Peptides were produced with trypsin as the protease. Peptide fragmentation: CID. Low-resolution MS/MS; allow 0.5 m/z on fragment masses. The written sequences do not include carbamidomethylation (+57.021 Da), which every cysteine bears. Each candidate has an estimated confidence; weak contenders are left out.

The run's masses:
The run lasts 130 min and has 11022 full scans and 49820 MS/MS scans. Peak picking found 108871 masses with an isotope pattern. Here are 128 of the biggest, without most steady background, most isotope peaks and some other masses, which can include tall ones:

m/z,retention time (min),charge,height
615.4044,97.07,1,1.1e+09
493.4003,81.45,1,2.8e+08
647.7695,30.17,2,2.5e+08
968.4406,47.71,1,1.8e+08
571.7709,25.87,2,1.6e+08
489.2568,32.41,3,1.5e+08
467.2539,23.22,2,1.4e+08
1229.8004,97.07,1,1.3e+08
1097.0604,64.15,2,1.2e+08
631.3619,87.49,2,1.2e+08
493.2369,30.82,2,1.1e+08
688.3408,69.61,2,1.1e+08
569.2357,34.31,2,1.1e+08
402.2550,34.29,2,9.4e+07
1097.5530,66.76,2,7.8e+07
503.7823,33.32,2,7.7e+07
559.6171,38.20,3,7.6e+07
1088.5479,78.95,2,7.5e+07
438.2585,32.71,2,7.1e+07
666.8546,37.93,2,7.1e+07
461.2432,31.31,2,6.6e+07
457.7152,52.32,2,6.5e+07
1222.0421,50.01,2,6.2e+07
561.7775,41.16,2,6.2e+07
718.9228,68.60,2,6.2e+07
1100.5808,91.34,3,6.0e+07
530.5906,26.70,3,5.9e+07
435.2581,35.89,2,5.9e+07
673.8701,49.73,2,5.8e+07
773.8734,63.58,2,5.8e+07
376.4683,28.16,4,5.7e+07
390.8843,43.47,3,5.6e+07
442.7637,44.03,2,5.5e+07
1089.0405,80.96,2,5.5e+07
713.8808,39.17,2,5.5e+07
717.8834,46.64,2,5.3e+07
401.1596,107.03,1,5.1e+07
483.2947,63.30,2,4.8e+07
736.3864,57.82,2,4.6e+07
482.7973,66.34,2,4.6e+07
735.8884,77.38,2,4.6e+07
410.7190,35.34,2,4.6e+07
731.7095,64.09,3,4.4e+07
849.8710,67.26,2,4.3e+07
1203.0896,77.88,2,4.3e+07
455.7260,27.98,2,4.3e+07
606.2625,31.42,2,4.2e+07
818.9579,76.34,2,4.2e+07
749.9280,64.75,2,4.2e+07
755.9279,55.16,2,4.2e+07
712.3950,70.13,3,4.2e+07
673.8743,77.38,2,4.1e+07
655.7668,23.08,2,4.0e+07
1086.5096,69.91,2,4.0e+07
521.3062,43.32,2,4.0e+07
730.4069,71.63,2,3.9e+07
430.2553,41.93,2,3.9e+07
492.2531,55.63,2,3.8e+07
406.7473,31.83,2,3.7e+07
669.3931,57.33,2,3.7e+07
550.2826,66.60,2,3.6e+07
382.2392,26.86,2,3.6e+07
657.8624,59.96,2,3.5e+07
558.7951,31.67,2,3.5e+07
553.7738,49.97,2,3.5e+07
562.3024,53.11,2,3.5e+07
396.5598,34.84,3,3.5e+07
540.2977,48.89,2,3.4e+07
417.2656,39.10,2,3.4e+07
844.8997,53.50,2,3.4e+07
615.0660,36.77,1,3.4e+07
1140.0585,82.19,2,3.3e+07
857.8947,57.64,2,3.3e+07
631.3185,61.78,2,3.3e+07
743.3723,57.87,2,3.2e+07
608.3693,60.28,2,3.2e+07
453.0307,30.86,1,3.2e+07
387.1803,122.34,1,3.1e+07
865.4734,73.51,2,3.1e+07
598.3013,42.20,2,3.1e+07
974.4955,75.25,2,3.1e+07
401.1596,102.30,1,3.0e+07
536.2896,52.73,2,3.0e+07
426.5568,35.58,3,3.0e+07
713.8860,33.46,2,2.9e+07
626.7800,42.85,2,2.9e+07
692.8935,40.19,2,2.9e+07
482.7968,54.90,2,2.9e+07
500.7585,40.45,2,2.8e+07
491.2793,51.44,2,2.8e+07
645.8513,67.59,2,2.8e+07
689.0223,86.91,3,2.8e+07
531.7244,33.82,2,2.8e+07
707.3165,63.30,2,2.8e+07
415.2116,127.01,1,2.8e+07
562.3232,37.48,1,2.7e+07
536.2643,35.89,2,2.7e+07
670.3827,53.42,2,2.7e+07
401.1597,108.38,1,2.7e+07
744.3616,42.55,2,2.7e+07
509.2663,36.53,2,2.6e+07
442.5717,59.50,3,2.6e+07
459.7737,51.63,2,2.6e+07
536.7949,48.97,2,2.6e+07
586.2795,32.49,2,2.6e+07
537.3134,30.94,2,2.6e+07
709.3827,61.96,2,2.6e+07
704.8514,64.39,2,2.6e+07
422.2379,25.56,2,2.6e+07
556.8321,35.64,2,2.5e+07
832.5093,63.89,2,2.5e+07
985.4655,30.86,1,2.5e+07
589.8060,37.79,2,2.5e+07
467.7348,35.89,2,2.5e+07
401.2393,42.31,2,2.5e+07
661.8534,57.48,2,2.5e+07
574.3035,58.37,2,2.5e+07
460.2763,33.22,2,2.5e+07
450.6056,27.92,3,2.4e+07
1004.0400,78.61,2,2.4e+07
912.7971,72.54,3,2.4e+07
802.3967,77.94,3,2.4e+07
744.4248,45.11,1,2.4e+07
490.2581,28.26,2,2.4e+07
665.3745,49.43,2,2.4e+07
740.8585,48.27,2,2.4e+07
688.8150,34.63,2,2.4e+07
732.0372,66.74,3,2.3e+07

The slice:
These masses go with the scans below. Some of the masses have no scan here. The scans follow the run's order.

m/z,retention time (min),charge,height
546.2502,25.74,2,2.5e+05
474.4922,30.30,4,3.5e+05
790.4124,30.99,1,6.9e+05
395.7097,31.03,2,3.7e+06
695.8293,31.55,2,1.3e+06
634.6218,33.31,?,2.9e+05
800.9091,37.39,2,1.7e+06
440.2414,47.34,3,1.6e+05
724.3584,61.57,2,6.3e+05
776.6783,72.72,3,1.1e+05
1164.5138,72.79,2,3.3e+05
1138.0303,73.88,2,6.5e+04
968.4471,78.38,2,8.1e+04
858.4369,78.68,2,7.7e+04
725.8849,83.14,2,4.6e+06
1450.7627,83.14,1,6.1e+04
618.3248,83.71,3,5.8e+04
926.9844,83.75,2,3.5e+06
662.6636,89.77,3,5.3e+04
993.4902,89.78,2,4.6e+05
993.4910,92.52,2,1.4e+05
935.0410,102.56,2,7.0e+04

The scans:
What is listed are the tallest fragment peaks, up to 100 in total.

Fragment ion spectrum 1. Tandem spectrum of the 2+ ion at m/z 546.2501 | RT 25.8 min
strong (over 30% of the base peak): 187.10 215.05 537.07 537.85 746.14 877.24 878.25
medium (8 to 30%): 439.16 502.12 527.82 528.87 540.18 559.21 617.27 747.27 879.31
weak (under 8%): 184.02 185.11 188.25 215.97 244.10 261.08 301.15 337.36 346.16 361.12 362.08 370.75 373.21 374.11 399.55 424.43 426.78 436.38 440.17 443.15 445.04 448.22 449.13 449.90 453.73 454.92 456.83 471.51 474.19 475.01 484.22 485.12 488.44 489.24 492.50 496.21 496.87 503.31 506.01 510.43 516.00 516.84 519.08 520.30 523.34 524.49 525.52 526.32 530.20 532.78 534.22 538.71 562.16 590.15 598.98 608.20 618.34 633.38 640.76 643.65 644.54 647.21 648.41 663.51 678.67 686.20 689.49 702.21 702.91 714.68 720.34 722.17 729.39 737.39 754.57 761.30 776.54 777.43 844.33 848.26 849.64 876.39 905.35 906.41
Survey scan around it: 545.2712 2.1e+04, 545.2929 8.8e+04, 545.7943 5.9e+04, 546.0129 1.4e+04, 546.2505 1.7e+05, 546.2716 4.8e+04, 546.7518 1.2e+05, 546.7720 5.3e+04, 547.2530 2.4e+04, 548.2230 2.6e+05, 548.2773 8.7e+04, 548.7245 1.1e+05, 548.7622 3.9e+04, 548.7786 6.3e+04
Matched peaks: 373.21: y3+ +PEK, 502.12: y4+ +E, 617.27: y5+ +D, 746.14: y6+ +E, 877.24: y7+ +M, 439.16: y7++, 215.05: b2+ +TL, 346.16: b3+ +M, 590.15: b5+ +ED, 485.12: y4-NH3+, 187.10: a2+, 537.07: prec-H2O++, 503.31: y4+ isotope, 618.34: y5+ isotope, 747.27: y6+ isotope, 878.25: y7+ isotope
Top candidate: TLMEDEPEK (99%)

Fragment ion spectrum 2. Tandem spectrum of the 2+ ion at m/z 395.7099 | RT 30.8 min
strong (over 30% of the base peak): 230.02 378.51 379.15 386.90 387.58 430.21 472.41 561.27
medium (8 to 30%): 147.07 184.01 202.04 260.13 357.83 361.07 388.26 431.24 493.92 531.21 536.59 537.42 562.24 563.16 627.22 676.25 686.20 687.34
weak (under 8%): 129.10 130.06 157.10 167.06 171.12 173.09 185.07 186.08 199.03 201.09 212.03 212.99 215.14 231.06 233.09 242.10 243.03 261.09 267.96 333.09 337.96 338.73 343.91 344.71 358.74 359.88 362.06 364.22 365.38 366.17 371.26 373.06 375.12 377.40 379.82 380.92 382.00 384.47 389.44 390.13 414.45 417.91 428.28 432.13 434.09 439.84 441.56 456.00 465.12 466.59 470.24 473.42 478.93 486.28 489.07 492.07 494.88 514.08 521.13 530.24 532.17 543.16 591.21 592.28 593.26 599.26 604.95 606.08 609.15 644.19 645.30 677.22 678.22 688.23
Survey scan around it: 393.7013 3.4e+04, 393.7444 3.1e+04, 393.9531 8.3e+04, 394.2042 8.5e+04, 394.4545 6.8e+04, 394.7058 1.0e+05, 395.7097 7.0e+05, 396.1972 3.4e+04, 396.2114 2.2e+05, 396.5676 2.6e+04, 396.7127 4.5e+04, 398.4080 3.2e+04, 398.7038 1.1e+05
Matched peaks: 147.07: y1+ +K, 260.13: y2+ +L, 430.21: y4+ +GI, 561.27: y5+ +M, 676.25: y6+ +D, 230.02: b2+ +ND, 361.07: b3+ +M, 531.21: b5+ +GI, 644.19: b6+ +L, 130.06: y1-NH3+, 242.10: y2-H2O+, 212.03: b2-H2O+, 627.22: b6-NH3+, 202.04: a2+, 333.09: a3+, 386.90: prec-H2O++, 387.58: prec-NH3++, 362.06: b3+ isotope, 431.24: y4+ isotope, 532.17: b5+ isotope, 562.24: y5+ isotope, 677.22: y6+ isotope
Top candidate: NDMGILK (99%)

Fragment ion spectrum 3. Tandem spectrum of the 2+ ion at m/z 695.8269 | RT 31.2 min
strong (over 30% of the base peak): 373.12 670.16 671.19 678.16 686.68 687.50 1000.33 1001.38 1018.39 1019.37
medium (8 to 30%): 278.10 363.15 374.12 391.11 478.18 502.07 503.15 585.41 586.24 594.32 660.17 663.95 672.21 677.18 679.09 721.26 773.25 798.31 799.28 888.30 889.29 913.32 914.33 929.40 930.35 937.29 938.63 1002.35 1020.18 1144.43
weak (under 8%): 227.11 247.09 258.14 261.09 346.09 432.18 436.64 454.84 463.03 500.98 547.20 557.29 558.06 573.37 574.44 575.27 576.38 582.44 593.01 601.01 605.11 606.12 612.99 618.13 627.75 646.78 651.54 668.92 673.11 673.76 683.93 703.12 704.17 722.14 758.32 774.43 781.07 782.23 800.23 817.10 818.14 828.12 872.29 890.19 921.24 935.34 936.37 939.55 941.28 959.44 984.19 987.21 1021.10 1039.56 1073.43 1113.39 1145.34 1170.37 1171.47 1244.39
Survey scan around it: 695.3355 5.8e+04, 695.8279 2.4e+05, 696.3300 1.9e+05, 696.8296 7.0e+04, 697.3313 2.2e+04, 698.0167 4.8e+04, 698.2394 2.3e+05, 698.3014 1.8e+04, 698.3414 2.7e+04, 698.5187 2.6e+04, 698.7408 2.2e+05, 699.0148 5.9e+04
Matched peaks: 373.12: y3+ +PEK, 502.07: y4+ +E, 670.16: y6+ +PA, 798.31: y7+ +Q, 913.32: y8+ +D, 1000.33: y9+ +S, 1113.39: y10+ +L, 586.24: y11++ +G, 278.10: b3+ +GYG, 391.11: b4+ +L, 478.18: b5+ +S, 721.26: b7+ +DQ, 1018.39: b10+ +PAE, 1244.39: b12+ +PE, 258.14: y2-H2O+, 703.12: b7-H2O+, 704.17: b7-NH3+, 872.29: b9-NH3+, 363.15: a4+, 686.68: prec-H2O++, 374.12: y3+ isotope, 671.19: y6+ isotope, 914.33: y8+ isotope, 1019.37: b10+ isotope
Top candidate: GYGLSDQPAEPEK (99%)

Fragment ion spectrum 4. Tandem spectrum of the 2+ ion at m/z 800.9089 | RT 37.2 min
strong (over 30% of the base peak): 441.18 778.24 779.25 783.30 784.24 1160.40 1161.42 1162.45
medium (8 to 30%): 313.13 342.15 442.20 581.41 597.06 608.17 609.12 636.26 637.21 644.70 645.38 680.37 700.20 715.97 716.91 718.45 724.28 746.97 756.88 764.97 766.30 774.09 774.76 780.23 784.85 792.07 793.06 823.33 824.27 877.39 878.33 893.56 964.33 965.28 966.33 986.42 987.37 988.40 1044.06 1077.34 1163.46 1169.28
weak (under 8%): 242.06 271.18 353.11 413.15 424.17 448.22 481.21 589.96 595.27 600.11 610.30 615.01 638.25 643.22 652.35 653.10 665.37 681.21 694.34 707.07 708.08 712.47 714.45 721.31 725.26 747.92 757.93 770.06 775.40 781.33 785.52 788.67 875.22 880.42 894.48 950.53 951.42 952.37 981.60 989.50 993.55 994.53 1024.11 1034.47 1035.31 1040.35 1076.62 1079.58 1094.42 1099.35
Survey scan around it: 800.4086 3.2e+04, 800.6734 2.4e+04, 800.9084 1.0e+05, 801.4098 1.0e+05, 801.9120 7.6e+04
Matched peaks: 448.22: y4+, 608.17: y5+ +C, 721.31: y6+ +I, 778.24: y7+ +G, 877.39: y8+ +V, 964.33: y9+ +S, 1160.40: y11+ +PV, 644.70: y12++ +Q, 680.37: y13++ +A, 715.97: y14++ +A, 242.06: b3+ +AVA, 313.13: b4+ +A, 441.18: b5+ +Q, 637.21: b7+ +PV, 724.28: b8+ +S, 823.33: b9+ +V, 880.42: b10+ +G, 993.55: b11+ +I, 424.17: b5-NH3+, 413.15: a5+, 792.07: prec-H2O++, 442.20: b5+ isotope, 638.25: b7+ isotope, 725.26: b8+ isotope, 824.27: b9+ isotope, 878.33: y8+ isotope, 965.28: y9+ isotope, 1161.42: y11+ isotope
Top candidate: AVAAQPVSVGICGSER (99%)

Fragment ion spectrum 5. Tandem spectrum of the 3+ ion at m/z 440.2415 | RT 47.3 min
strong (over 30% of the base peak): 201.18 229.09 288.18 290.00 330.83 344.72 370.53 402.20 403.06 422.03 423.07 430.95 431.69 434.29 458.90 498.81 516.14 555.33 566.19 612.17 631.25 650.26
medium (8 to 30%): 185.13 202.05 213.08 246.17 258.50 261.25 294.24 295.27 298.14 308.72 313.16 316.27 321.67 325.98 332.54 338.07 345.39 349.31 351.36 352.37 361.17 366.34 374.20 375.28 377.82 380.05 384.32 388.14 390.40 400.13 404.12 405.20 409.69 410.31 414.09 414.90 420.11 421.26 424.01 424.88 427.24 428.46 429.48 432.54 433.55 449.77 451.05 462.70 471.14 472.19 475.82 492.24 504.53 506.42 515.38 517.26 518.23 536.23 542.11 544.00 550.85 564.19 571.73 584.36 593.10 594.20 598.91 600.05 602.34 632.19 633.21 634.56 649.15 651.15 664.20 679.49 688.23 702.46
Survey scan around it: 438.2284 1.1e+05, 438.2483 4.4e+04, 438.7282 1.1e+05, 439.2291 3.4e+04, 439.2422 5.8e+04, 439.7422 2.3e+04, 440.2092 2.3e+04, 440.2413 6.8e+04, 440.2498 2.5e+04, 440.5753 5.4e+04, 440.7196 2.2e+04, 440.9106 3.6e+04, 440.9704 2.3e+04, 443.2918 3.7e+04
Matched peaks: 290.00: y2+ +DR, 403.06: y3+ +L, 516.14: y4+ +L, 631.25: y5+ +D, 492.24: b5+, 295.27: b6++ +P, 688.23: b7+ +V, 344.72: b7++, 402.20: b8++ +D, 458.90: b9++ +L, 515.38: b10++ +L, 434.29: prec-H2O+++, 404.12: y3+ isotope, 517.26: y4+ isotope, 632.19: y5+ isotope
Top candidate: SPHGIPVDLLDR (99%)

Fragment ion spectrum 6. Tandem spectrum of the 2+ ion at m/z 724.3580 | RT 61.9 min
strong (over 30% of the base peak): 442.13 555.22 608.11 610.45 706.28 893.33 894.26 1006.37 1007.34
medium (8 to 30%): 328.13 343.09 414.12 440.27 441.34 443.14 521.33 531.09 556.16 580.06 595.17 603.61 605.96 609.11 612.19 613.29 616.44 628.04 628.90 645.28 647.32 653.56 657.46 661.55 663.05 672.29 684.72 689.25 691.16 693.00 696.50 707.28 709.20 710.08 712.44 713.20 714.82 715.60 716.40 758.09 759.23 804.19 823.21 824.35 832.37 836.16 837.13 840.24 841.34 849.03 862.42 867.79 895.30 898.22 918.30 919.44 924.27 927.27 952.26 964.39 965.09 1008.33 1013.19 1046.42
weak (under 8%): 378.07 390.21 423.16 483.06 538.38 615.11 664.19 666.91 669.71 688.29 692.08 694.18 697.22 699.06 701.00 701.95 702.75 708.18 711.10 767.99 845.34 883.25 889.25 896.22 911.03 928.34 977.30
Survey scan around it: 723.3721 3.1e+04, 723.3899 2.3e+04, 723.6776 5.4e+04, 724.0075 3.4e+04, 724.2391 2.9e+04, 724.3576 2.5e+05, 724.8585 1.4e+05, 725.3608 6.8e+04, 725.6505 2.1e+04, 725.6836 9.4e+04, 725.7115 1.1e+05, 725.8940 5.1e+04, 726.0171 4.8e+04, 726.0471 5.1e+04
Matched peaks: 390.21: y3+ +QDK, 608.11: y5+ +SM, 893.33: y8+ +GDI, 1006.37: y9+ +I, 610.45: y11++ +NV, 666.91: y12++ +L, 343.09: b3+ +DLN, 442.13: b4+ +V, 555.22: b5+ +I, 612.19: b6+ +G, 414.12: a4+, 443.14: b4+ isotope, 556.16: b5+ isotope, 609.11: y5+ isotope, 894.26: y8+ isotope, 1007.34: y9+ isotope
Top candidate: DLNVIGDISMQDK (99%)

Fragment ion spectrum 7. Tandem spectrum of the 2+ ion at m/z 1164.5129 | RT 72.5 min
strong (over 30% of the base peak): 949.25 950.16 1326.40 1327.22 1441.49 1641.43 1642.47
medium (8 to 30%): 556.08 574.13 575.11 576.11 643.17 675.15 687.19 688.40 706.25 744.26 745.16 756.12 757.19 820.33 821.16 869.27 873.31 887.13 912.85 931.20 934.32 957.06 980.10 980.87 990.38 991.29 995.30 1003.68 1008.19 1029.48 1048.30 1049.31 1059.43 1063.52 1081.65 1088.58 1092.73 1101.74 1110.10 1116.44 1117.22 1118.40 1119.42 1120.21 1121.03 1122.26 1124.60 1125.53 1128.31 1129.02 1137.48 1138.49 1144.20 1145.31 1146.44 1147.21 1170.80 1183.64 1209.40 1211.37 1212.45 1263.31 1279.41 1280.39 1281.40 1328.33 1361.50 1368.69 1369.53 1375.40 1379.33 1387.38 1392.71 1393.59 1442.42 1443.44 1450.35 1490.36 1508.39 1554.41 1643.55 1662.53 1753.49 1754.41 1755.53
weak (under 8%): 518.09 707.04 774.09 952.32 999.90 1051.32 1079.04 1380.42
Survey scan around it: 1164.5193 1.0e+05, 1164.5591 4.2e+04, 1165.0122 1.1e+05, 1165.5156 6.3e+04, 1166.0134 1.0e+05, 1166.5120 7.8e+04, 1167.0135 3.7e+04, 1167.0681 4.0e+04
Matched peaks: 518.09: y4+, 575.11: y5+ +G, 706.25: y6+ +M, 820.33: y7+ +N, 949.25: y8+ +E, 1048.30: y9+ +V, 1211.37: y10+ +Y, 1326.40: y11+ +D, 1441.49: y12+ +D, 1554.41: y13+ +L, 1641.43: y14+ +S, 934.32: y16++ +LI, 1063.52: y18++ +EE, 1121.03: y19++ +D, 574.13: b5+, 687.19: b6+ +I, 774.09: b7+ +S, 1280.39: b11+, 556.08: b5-H2O+, 756.12: b7-H2O+, 869.27: b8-H2O+, 1361.50: b12-H2O+, 576.11: y5+ isotope, 757.19: b7-H2O+ isotope, 821.16: y7+ isotope, 950.16: y8+ isotope, 1212.45: y10+ isotope, 1281.40: b11+ isotope, 1327.22: y11+ isotope, 1442.42: y12+ isotope, 1642.47: y14+ isotope
Top candidate: SDEELISLDDYVENMGENQK (99%)

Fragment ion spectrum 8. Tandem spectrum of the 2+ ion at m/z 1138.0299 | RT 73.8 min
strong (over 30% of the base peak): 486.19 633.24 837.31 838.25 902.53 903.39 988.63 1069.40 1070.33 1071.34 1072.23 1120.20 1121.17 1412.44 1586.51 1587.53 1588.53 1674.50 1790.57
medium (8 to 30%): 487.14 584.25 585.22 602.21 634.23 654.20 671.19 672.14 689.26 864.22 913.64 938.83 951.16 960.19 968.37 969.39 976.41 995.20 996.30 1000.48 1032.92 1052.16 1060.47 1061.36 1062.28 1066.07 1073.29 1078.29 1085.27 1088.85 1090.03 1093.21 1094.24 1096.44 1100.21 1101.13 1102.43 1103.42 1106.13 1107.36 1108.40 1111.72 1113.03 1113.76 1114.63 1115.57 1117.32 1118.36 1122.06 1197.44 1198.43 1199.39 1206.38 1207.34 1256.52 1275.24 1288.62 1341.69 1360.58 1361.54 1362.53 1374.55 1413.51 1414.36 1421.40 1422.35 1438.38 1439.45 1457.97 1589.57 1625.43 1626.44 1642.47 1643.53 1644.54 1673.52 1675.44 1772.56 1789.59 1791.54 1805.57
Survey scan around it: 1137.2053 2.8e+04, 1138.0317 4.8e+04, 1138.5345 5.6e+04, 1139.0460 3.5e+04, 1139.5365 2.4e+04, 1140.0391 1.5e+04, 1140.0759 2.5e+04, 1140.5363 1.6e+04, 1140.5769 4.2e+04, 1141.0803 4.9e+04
Matched peaks: 486.19: y4+, 633.24: y5+ +F, 837.31: y7+ +GF, 968.37: y8+ +M, 1069.40: y9+ +T, 1197.44: y11+ +GA, 1360.58: y12+ +Y, 1586.51: y14+ +PE, 1673.52: y15+ +S, 1102.43: y20++, 602.21: b6+, 689.26: b7+ +S, 1078.29: b10+ +PEY, 1206.38: b12+ +GA, 584.25: b6-H2O+, 585.22: b6-NH3+, 671.19: b7-H2O+, 672.14: b7-NH3+, 1060.47: b10-H2O+, 1061.36: b10-NH3+, 1117.32: b11-H2O+, 487.14: y4+ isotope, 634.23: y5+ isotope, 838.25: y7+ isotope, 969.39: y8+ isotope, 1062.28: b10-NH3+ isotope, 1361.54: y12+ isotope
Top candidate: ATIANMSPEYGATMGFFPVDR (99%)

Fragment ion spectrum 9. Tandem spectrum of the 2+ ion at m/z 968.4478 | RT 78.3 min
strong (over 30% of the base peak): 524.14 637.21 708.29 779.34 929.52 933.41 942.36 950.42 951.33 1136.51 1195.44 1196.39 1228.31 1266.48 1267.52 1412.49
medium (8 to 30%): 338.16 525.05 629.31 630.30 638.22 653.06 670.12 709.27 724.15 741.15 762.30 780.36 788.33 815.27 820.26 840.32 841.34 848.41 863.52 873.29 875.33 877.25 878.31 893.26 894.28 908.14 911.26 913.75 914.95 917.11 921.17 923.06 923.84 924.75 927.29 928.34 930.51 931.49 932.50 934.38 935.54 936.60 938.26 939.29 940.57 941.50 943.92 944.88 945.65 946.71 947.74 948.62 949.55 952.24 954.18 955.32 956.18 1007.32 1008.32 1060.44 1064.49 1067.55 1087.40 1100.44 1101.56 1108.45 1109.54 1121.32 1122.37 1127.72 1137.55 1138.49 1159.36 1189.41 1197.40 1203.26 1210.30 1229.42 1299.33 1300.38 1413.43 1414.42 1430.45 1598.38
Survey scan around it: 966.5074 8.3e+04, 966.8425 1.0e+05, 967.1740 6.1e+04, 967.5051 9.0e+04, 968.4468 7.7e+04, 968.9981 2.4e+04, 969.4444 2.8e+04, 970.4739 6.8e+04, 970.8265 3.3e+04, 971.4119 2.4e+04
Matched peaks: 338.16: y2+ +YR, 524.14: y3+ +W, 637.21: y4+ +L, 708.29: y5+ +A, 779.34: y6+ +A, 1007.32: y8+ +DL, 1108.45: y9+ +T, 1195.44: y10+ +S, 1266.48: y11+ +A, 670.12: b6+, 741.15: b7+ +A, 1228.31: b12+, 1299.33: b13+ +A, 1412.49: b14+ +L, 762.30: y6-NH3+, 875.33: y7-NH3+, 653.06: b6-NH3+, 724.15: b7-NH3+, 911.26: b9-H2O+, 1210.30: b12-H2O+, 525.05: y3+ isotope, 638.22: y4+ isotope, 709.27: y5+ isotope, 780.36: y6+ isotope, 1196.39: y10+ isotope, 1229.42: b12+ isotope, 1267.52: y11+ isotope, 1300.38: b13+ isotope, 1413.43: b14+ isotope
Top candidate: DGGYNYASTDLAALWYR (99%)

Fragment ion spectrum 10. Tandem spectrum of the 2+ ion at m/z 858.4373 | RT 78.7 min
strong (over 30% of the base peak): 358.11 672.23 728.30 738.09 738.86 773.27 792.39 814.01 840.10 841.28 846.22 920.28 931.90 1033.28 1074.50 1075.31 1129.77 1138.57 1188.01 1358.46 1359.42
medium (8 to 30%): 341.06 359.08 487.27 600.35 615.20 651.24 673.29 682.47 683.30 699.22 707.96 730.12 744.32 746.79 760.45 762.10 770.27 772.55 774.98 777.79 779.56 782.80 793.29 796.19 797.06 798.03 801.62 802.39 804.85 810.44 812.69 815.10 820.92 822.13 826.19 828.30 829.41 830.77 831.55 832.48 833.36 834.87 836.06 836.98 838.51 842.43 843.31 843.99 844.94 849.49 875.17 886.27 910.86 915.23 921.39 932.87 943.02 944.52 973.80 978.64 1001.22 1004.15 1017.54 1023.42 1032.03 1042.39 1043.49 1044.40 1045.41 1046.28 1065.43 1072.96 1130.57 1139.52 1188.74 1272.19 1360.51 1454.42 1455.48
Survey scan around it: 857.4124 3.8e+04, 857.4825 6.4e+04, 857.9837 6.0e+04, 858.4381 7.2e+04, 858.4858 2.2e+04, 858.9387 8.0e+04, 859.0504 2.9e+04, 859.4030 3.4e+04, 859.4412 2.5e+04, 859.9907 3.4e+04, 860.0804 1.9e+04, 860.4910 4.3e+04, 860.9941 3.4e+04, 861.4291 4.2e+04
Matched peaks: 358.11: y3+ +NPK, 615.20: y6+ +GLS, 672.23: y7+ +G, 773.27: y8+ +T, 920.28: y9+ +F, 1033.28: y10+ +L, 796.19: b7+, 1044.40: b9+ +FT, 1358.46: b13+, 341.06: y3-NH3+, 849.49: prec-H2O++, 359.08: y3+ isotope, 673.29: y7+ isotope, 921.39: y9+ isotope
Top candidate: SDFSFVLFTGGLSNPK (90%)

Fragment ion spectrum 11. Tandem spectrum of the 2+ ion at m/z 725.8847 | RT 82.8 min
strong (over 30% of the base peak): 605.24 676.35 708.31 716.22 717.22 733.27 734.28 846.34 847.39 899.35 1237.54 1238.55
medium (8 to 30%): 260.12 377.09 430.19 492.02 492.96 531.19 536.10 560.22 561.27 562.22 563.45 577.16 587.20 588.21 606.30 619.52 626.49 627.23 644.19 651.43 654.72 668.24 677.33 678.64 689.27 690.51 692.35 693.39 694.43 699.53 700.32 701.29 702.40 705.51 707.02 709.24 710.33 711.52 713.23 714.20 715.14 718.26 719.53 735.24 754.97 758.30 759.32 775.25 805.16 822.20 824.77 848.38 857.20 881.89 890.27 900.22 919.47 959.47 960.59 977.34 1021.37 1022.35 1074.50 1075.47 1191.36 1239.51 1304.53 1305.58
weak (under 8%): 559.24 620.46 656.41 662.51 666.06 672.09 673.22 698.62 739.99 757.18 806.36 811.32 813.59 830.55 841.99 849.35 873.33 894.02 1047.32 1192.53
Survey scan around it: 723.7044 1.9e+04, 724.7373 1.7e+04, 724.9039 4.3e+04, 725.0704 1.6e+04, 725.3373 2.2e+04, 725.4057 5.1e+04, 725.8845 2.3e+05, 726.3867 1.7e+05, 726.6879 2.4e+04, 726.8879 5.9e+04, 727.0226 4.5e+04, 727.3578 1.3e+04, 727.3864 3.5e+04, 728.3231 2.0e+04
Matched peaks: 260.12: y2+ +LK, 430.19: y4+ +GL, 561.27: y5+ +M, 676.35: y6+ +D, 733.27: y7+ +G, 846.34: y8+ +I, 959.47: y9+ +I, 1074.50: y10+ +D, 1237.54: y11+ +Y, 377.09: b3+ +NVY, 492.02: b4+ +D, 605.24: b5+ +I, 775.25: b7+ +IG, 890.27: b8+ +D, 1021.37: b9+ +M, 1304.53: b12+ +GLL, 587.20: b5-H2O+, 588.21: b5-NH3+, 700.32: b6-H2O+, 757.18: b7-H2O+, 758.30: b7-NH3+, 873.33: b8-NH3+, 577.16: a5+, 717.22: prec-H2O++, 606.30: b5+ isotope, 677.33: y6+ isotope, 734.28: y7+ isotope, 847.39: y8+ isotope, 1022.35: b9+ isotope, 1238.55: y11+ isotope, 1305.58: b12+ isotope
Top candidate: NVYDIIGDMGLLK (99%)

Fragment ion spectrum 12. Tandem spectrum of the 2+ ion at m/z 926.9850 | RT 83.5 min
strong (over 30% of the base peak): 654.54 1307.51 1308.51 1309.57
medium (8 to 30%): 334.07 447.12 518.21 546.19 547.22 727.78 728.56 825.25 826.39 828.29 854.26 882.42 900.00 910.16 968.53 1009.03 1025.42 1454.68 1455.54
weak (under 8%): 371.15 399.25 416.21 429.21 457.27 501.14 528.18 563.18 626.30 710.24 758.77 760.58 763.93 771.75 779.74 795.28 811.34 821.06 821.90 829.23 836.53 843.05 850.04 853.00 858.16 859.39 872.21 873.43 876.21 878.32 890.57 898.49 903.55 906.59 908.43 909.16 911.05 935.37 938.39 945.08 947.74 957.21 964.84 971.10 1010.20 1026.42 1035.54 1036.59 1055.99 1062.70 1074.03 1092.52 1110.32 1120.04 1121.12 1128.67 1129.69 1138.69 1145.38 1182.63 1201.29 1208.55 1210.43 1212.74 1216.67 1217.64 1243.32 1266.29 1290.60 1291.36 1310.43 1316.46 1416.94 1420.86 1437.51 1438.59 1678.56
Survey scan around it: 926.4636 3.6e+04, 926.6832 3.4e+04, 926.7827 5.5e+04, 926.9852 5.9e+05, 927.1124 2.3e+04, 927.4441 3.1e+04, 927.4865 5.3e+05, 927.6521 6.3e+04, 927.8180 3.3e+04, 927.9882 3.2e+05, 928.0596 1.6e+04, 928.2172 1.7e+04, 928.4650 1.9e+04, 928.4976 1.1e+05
Matched peaks: 416.21: y4+, 563.18: y5+ +F, 710.24: y6+ +F, 825.25: y7+ +D, 938.39: y8+ +I, 1025.42: y9+ +S, 1210.43: y11+ +GQ, 1307.51: y12+ +P, 654.54: y12++, 1454.68: y13+ +F, 727.78: y13++, 546.19: b5+, 828.29: b8+ +PGQ, 528.18: b5-H2O+, 811.34: b8-NH3+, 371.15: a4+, 518.21: a5+, 547.22: b5+ isotope, 826.39: y7+ isotope, 1026.42: y9+ isotope, 1308.51: y12+ isotope, 1455.54: y13+ isotope
Top candidate: LVDAFPGQSIDFFGALR (99%)

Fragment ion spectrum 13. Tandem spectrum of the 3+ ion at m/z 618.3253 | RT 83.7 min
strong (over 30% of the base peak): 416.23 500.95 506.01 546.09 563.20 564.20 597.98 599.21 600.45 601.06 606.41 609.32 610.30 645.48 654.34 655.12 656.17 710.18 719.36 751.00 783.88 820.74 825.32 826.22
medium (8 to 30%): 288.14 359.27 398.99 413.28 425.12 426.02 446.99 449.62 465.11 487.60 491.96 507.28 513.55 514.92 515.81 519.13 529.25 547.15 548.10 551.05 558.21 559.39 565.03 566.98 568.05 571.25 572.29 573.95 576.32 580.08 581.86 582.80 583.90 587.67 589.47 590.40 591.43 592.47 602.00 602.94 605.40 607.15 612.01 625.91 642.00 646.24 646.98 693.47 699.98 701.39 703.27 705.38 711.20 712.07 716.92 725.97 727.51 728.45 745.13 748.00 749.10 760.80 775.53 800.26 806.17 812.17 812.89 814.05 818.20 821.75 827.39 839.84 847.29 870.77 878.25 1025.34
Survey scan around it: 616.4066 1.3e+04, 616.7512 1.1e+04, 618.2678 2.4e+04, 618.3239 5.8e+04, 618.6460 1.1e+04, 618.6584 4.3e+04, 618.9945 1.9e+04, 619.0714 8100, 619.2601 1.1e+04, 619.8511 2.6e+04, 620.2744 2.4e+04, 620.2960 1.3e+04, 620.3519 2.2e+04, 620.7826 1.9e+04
The same neutral mass as scan 12, at another charge and at about the same time. The peaks in common include that scan's b5+, y4+, y5+, y6+, y7+, y9+ and y12++.
Matched peaks: 288.14: y2+ +LR, 359.27: y3+ +A, 416.23: y4+ +G, 563.20: y5+ +F, 710.18: y6+ +F, 825.32: y7+ +D, 1025.34: y9+ +SI, 654.34: y12++ +PGQ, 820.74: y15++ +DAF, 546.09: b5+, 514.92: b10++, 572.29: b11++ +D, 719.36: b13++ +FF, 748.00: b14++ +G, 783.88: b15++ +A, 839.84: b16++ +L, 547.15: b5+ isotope, 826.22: y7+ isotope
Top candidate: LVDAFPGQSIDFFGALR (99%)

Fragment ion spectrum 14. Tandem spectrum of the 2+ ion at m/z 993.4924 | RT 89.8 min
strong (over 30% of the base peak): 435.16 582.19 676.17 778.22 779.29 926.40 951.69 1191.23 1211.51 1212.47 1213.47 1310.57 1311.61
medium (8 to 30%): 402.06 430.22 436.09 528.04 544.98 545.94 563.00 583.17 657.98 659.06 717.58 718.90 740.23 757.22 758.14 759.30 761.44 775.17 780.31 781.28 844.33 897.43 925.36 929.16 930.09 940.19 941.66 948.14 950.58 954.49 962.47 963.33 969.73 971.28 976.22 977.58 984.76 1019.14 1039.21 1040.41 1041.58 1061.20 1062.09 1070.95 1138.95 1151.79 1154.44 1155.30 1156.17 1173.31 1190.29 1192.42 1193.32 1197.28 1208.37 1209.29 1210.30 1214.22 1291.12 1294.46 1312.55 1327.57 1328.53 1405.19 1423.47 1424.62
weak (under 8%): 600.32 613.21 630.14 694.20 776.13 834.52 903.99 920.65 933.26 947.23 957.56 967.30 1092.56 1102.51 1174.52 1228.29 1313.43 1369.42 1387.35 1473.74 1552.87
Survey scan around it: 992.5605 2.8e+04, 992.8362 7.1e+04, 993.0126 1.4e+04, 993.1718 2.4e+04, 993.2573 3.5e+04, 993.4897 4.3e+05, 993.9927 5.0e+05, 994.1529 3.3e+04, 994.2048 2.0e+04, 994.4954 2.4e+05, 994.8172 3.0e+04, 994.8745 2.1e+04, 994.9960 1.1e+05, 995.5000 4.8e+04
Matched peaks: 435.16: y3+ +FIR, 582.19: y4+ +F, 778.22: y6+ +PV, 925.36: y7+ +F, 1040.41: y8+ +N[+0.9840], 1154.44: y9+ +N, 1211.51: y10+ +G, 1310.57: y11+ +V, 563.00: b5+, 676.17: b6+ +I, 775.17: b7+ +V, 1208.37: b11+, 834.52: y14-H2O++, 757.22: b7-H2O+, 758.14: b7-NH3+, 436.09: y3+ isotope, 583.17: y4+ isotope, 776.13: b7+ isotope, 1209.29: b11+ isotope, 1212.47: y10+ isotope, 1311.61: y11+ isotope
Top candidate: EGNFDIVGNN[+0.9840]FPVFFIR (99%)

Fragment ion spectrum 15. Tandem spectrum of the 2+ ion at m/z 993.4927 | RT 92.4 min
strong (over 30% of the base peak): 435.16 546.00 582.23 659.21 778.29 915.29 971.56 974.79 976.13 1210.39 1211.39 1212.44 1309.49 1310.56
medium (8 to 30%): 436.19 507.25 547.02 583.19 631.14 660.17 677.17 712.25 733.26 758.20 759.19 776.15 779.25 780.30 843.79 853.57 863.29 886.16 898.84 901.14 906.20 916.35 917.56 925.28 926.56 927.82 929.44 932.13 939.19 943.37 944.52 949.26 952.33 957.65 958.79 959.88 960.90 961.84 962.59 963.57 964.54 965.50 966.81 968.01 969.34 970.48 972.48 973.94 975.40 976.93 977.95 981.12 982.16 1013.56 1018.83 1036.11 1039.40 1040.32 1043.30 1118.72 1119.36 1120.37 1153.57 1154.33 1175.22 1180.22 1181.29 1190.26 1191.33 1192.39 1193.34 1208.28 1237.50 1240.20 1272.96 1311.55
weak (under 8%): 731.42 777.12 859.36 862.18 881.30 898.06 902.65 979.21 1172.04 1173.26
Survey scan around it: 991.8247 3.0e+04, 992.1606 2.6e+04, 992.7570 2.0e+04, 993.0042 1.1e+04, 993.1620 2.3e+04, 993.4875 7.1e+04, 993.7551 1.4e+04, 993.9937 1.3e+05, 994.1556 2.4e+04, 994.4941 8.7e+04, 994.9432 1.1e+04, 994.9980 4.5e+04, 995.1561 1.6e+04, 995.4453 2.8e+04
Same precursor as scan 14, but 3 min later. A modification may sit on another residue here, which would move the fragments between the two sites. The peaks in common include scan 14's y3+, y4+, y6+ and y7+.
Matched peaks: 435.16: y3+ +FIR, 582.23: y4+ +F, 778.29: y6+ +PV, 925.28: y7+ +F, 1039.40: y8+ +N, 1153.57: y9+ +N, 1210.39: y10+ +G, 1309.49: y11+ +V, 677.17: b6+, 776.15: b7+ +V, 546.00: b5-H2O+, 659.21: b6-H2O+, 758.20: b7-H2O+, 1043.30: b10-H2O+, 777.12: b7+ isotope, 779.25: y6+ isotope, 1040.32: y8+ isotope, 1211.39: y10+ isotope, 1310.56: y11+ isotope
Top candidate: EGN[+0.9840]FDIVGNNFPVFFIR (99%)

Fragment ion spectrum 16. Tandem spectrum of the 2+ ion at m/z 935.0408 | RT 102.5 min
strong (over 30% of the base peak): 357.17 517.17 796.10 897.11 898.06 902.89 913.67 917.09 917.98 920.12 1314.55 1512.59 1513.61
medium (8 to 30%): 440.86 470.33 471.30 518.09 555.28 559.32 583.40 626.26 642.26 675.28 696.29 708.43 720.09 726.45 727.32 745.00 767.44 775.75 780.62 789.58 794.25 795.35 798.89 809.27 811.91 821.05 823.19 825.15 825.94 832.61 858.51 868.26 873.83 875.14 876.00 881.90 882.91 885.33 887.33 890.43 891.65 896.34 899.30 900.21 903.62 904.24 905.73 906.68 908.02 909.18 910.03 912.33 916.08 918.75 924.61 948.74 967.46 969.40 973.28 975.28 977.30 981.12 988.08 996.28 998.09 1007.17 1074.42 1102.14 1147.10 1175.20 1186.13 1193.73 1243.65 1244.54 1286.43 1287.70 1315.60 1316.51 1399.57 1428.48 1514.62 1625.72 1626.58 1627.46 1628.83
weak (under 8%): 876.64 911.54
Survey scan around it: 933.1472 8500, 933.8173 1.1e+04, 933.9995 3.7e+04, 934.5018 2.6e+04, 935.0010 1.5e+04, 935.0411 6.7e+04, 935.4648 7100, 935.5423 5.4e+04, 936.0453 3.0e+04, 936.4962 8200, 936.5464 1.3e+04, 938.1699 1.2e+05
Matched peaks: 357.17: y3+ +IPK, 470.33: y4+ +I, 583.40: y5+ +L, 696.29: y6+ +L, 767.44: y7+ +A, 896.34: y8+ +E, 967.46: y9+ +A, 1243.65: y11+ +EF, 1314.55: y12+ +A, 555.28: b5+, 626.26: b6+ +A, 973.28: b9+ +EFA, 1286.43: b12+ +EAL, 1399.57: b13+ +L, 1512.59: b14+ +I, 1625.72: b15+ +I, 885.33: b8-NH3+, 727.32: a7+, 1315.60: y12+ isotope, 1513.61: b14+ isotope, 1626.58: b15+ isotope
Top candidate: EQLAIAEFAEALLIIPK (99%)

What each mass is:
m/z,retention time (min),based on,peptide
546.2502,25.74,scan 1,TLMEDEPEK
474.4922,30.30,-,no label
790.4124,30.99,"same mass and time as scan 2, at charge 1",NDMGILK
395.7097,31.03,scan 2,NDMGILK
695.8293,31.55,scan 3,GYGLSDQPAEPEK
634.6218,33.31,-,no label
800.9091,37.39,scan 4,AVAAQPVSVGICGSER
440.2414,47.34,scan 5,SPHGIPVDLLDR
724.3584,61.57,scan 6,DLNVIGDISMQDK
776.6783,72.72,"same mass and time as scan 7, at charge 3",SDEELISLDDYVENMGENQK
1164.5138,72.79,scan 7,SDEELISLDDYVENMGENQK
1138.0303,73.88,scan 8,ATIANMSPEYGATMGFFPVDR
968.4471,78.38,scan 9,DGGYNYASTDLAALWYR
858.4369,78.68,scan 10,SDFSFVLFTGGLSNPK
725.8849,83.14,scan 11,NVYDIIGDMGLLK
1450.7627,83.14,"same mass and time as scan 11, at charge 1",NVYDIIGDMGLLK
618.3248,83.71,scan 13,LVDAFPGQSIDFFGALR
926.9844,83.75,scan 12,LVDAFPGQSIDFFGALR
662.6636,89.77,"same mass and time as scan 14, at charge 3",EGNFDIVGNN[+0.9840]FPVFFIR
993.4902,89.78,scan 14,EGNFDIVGNN[+0.9840]FPVFFIR
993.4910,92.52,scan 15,EGN[+0.9840]FDIVGNNFPVFFIR
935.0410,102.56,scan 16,EQLAIAEFAEALLIIPK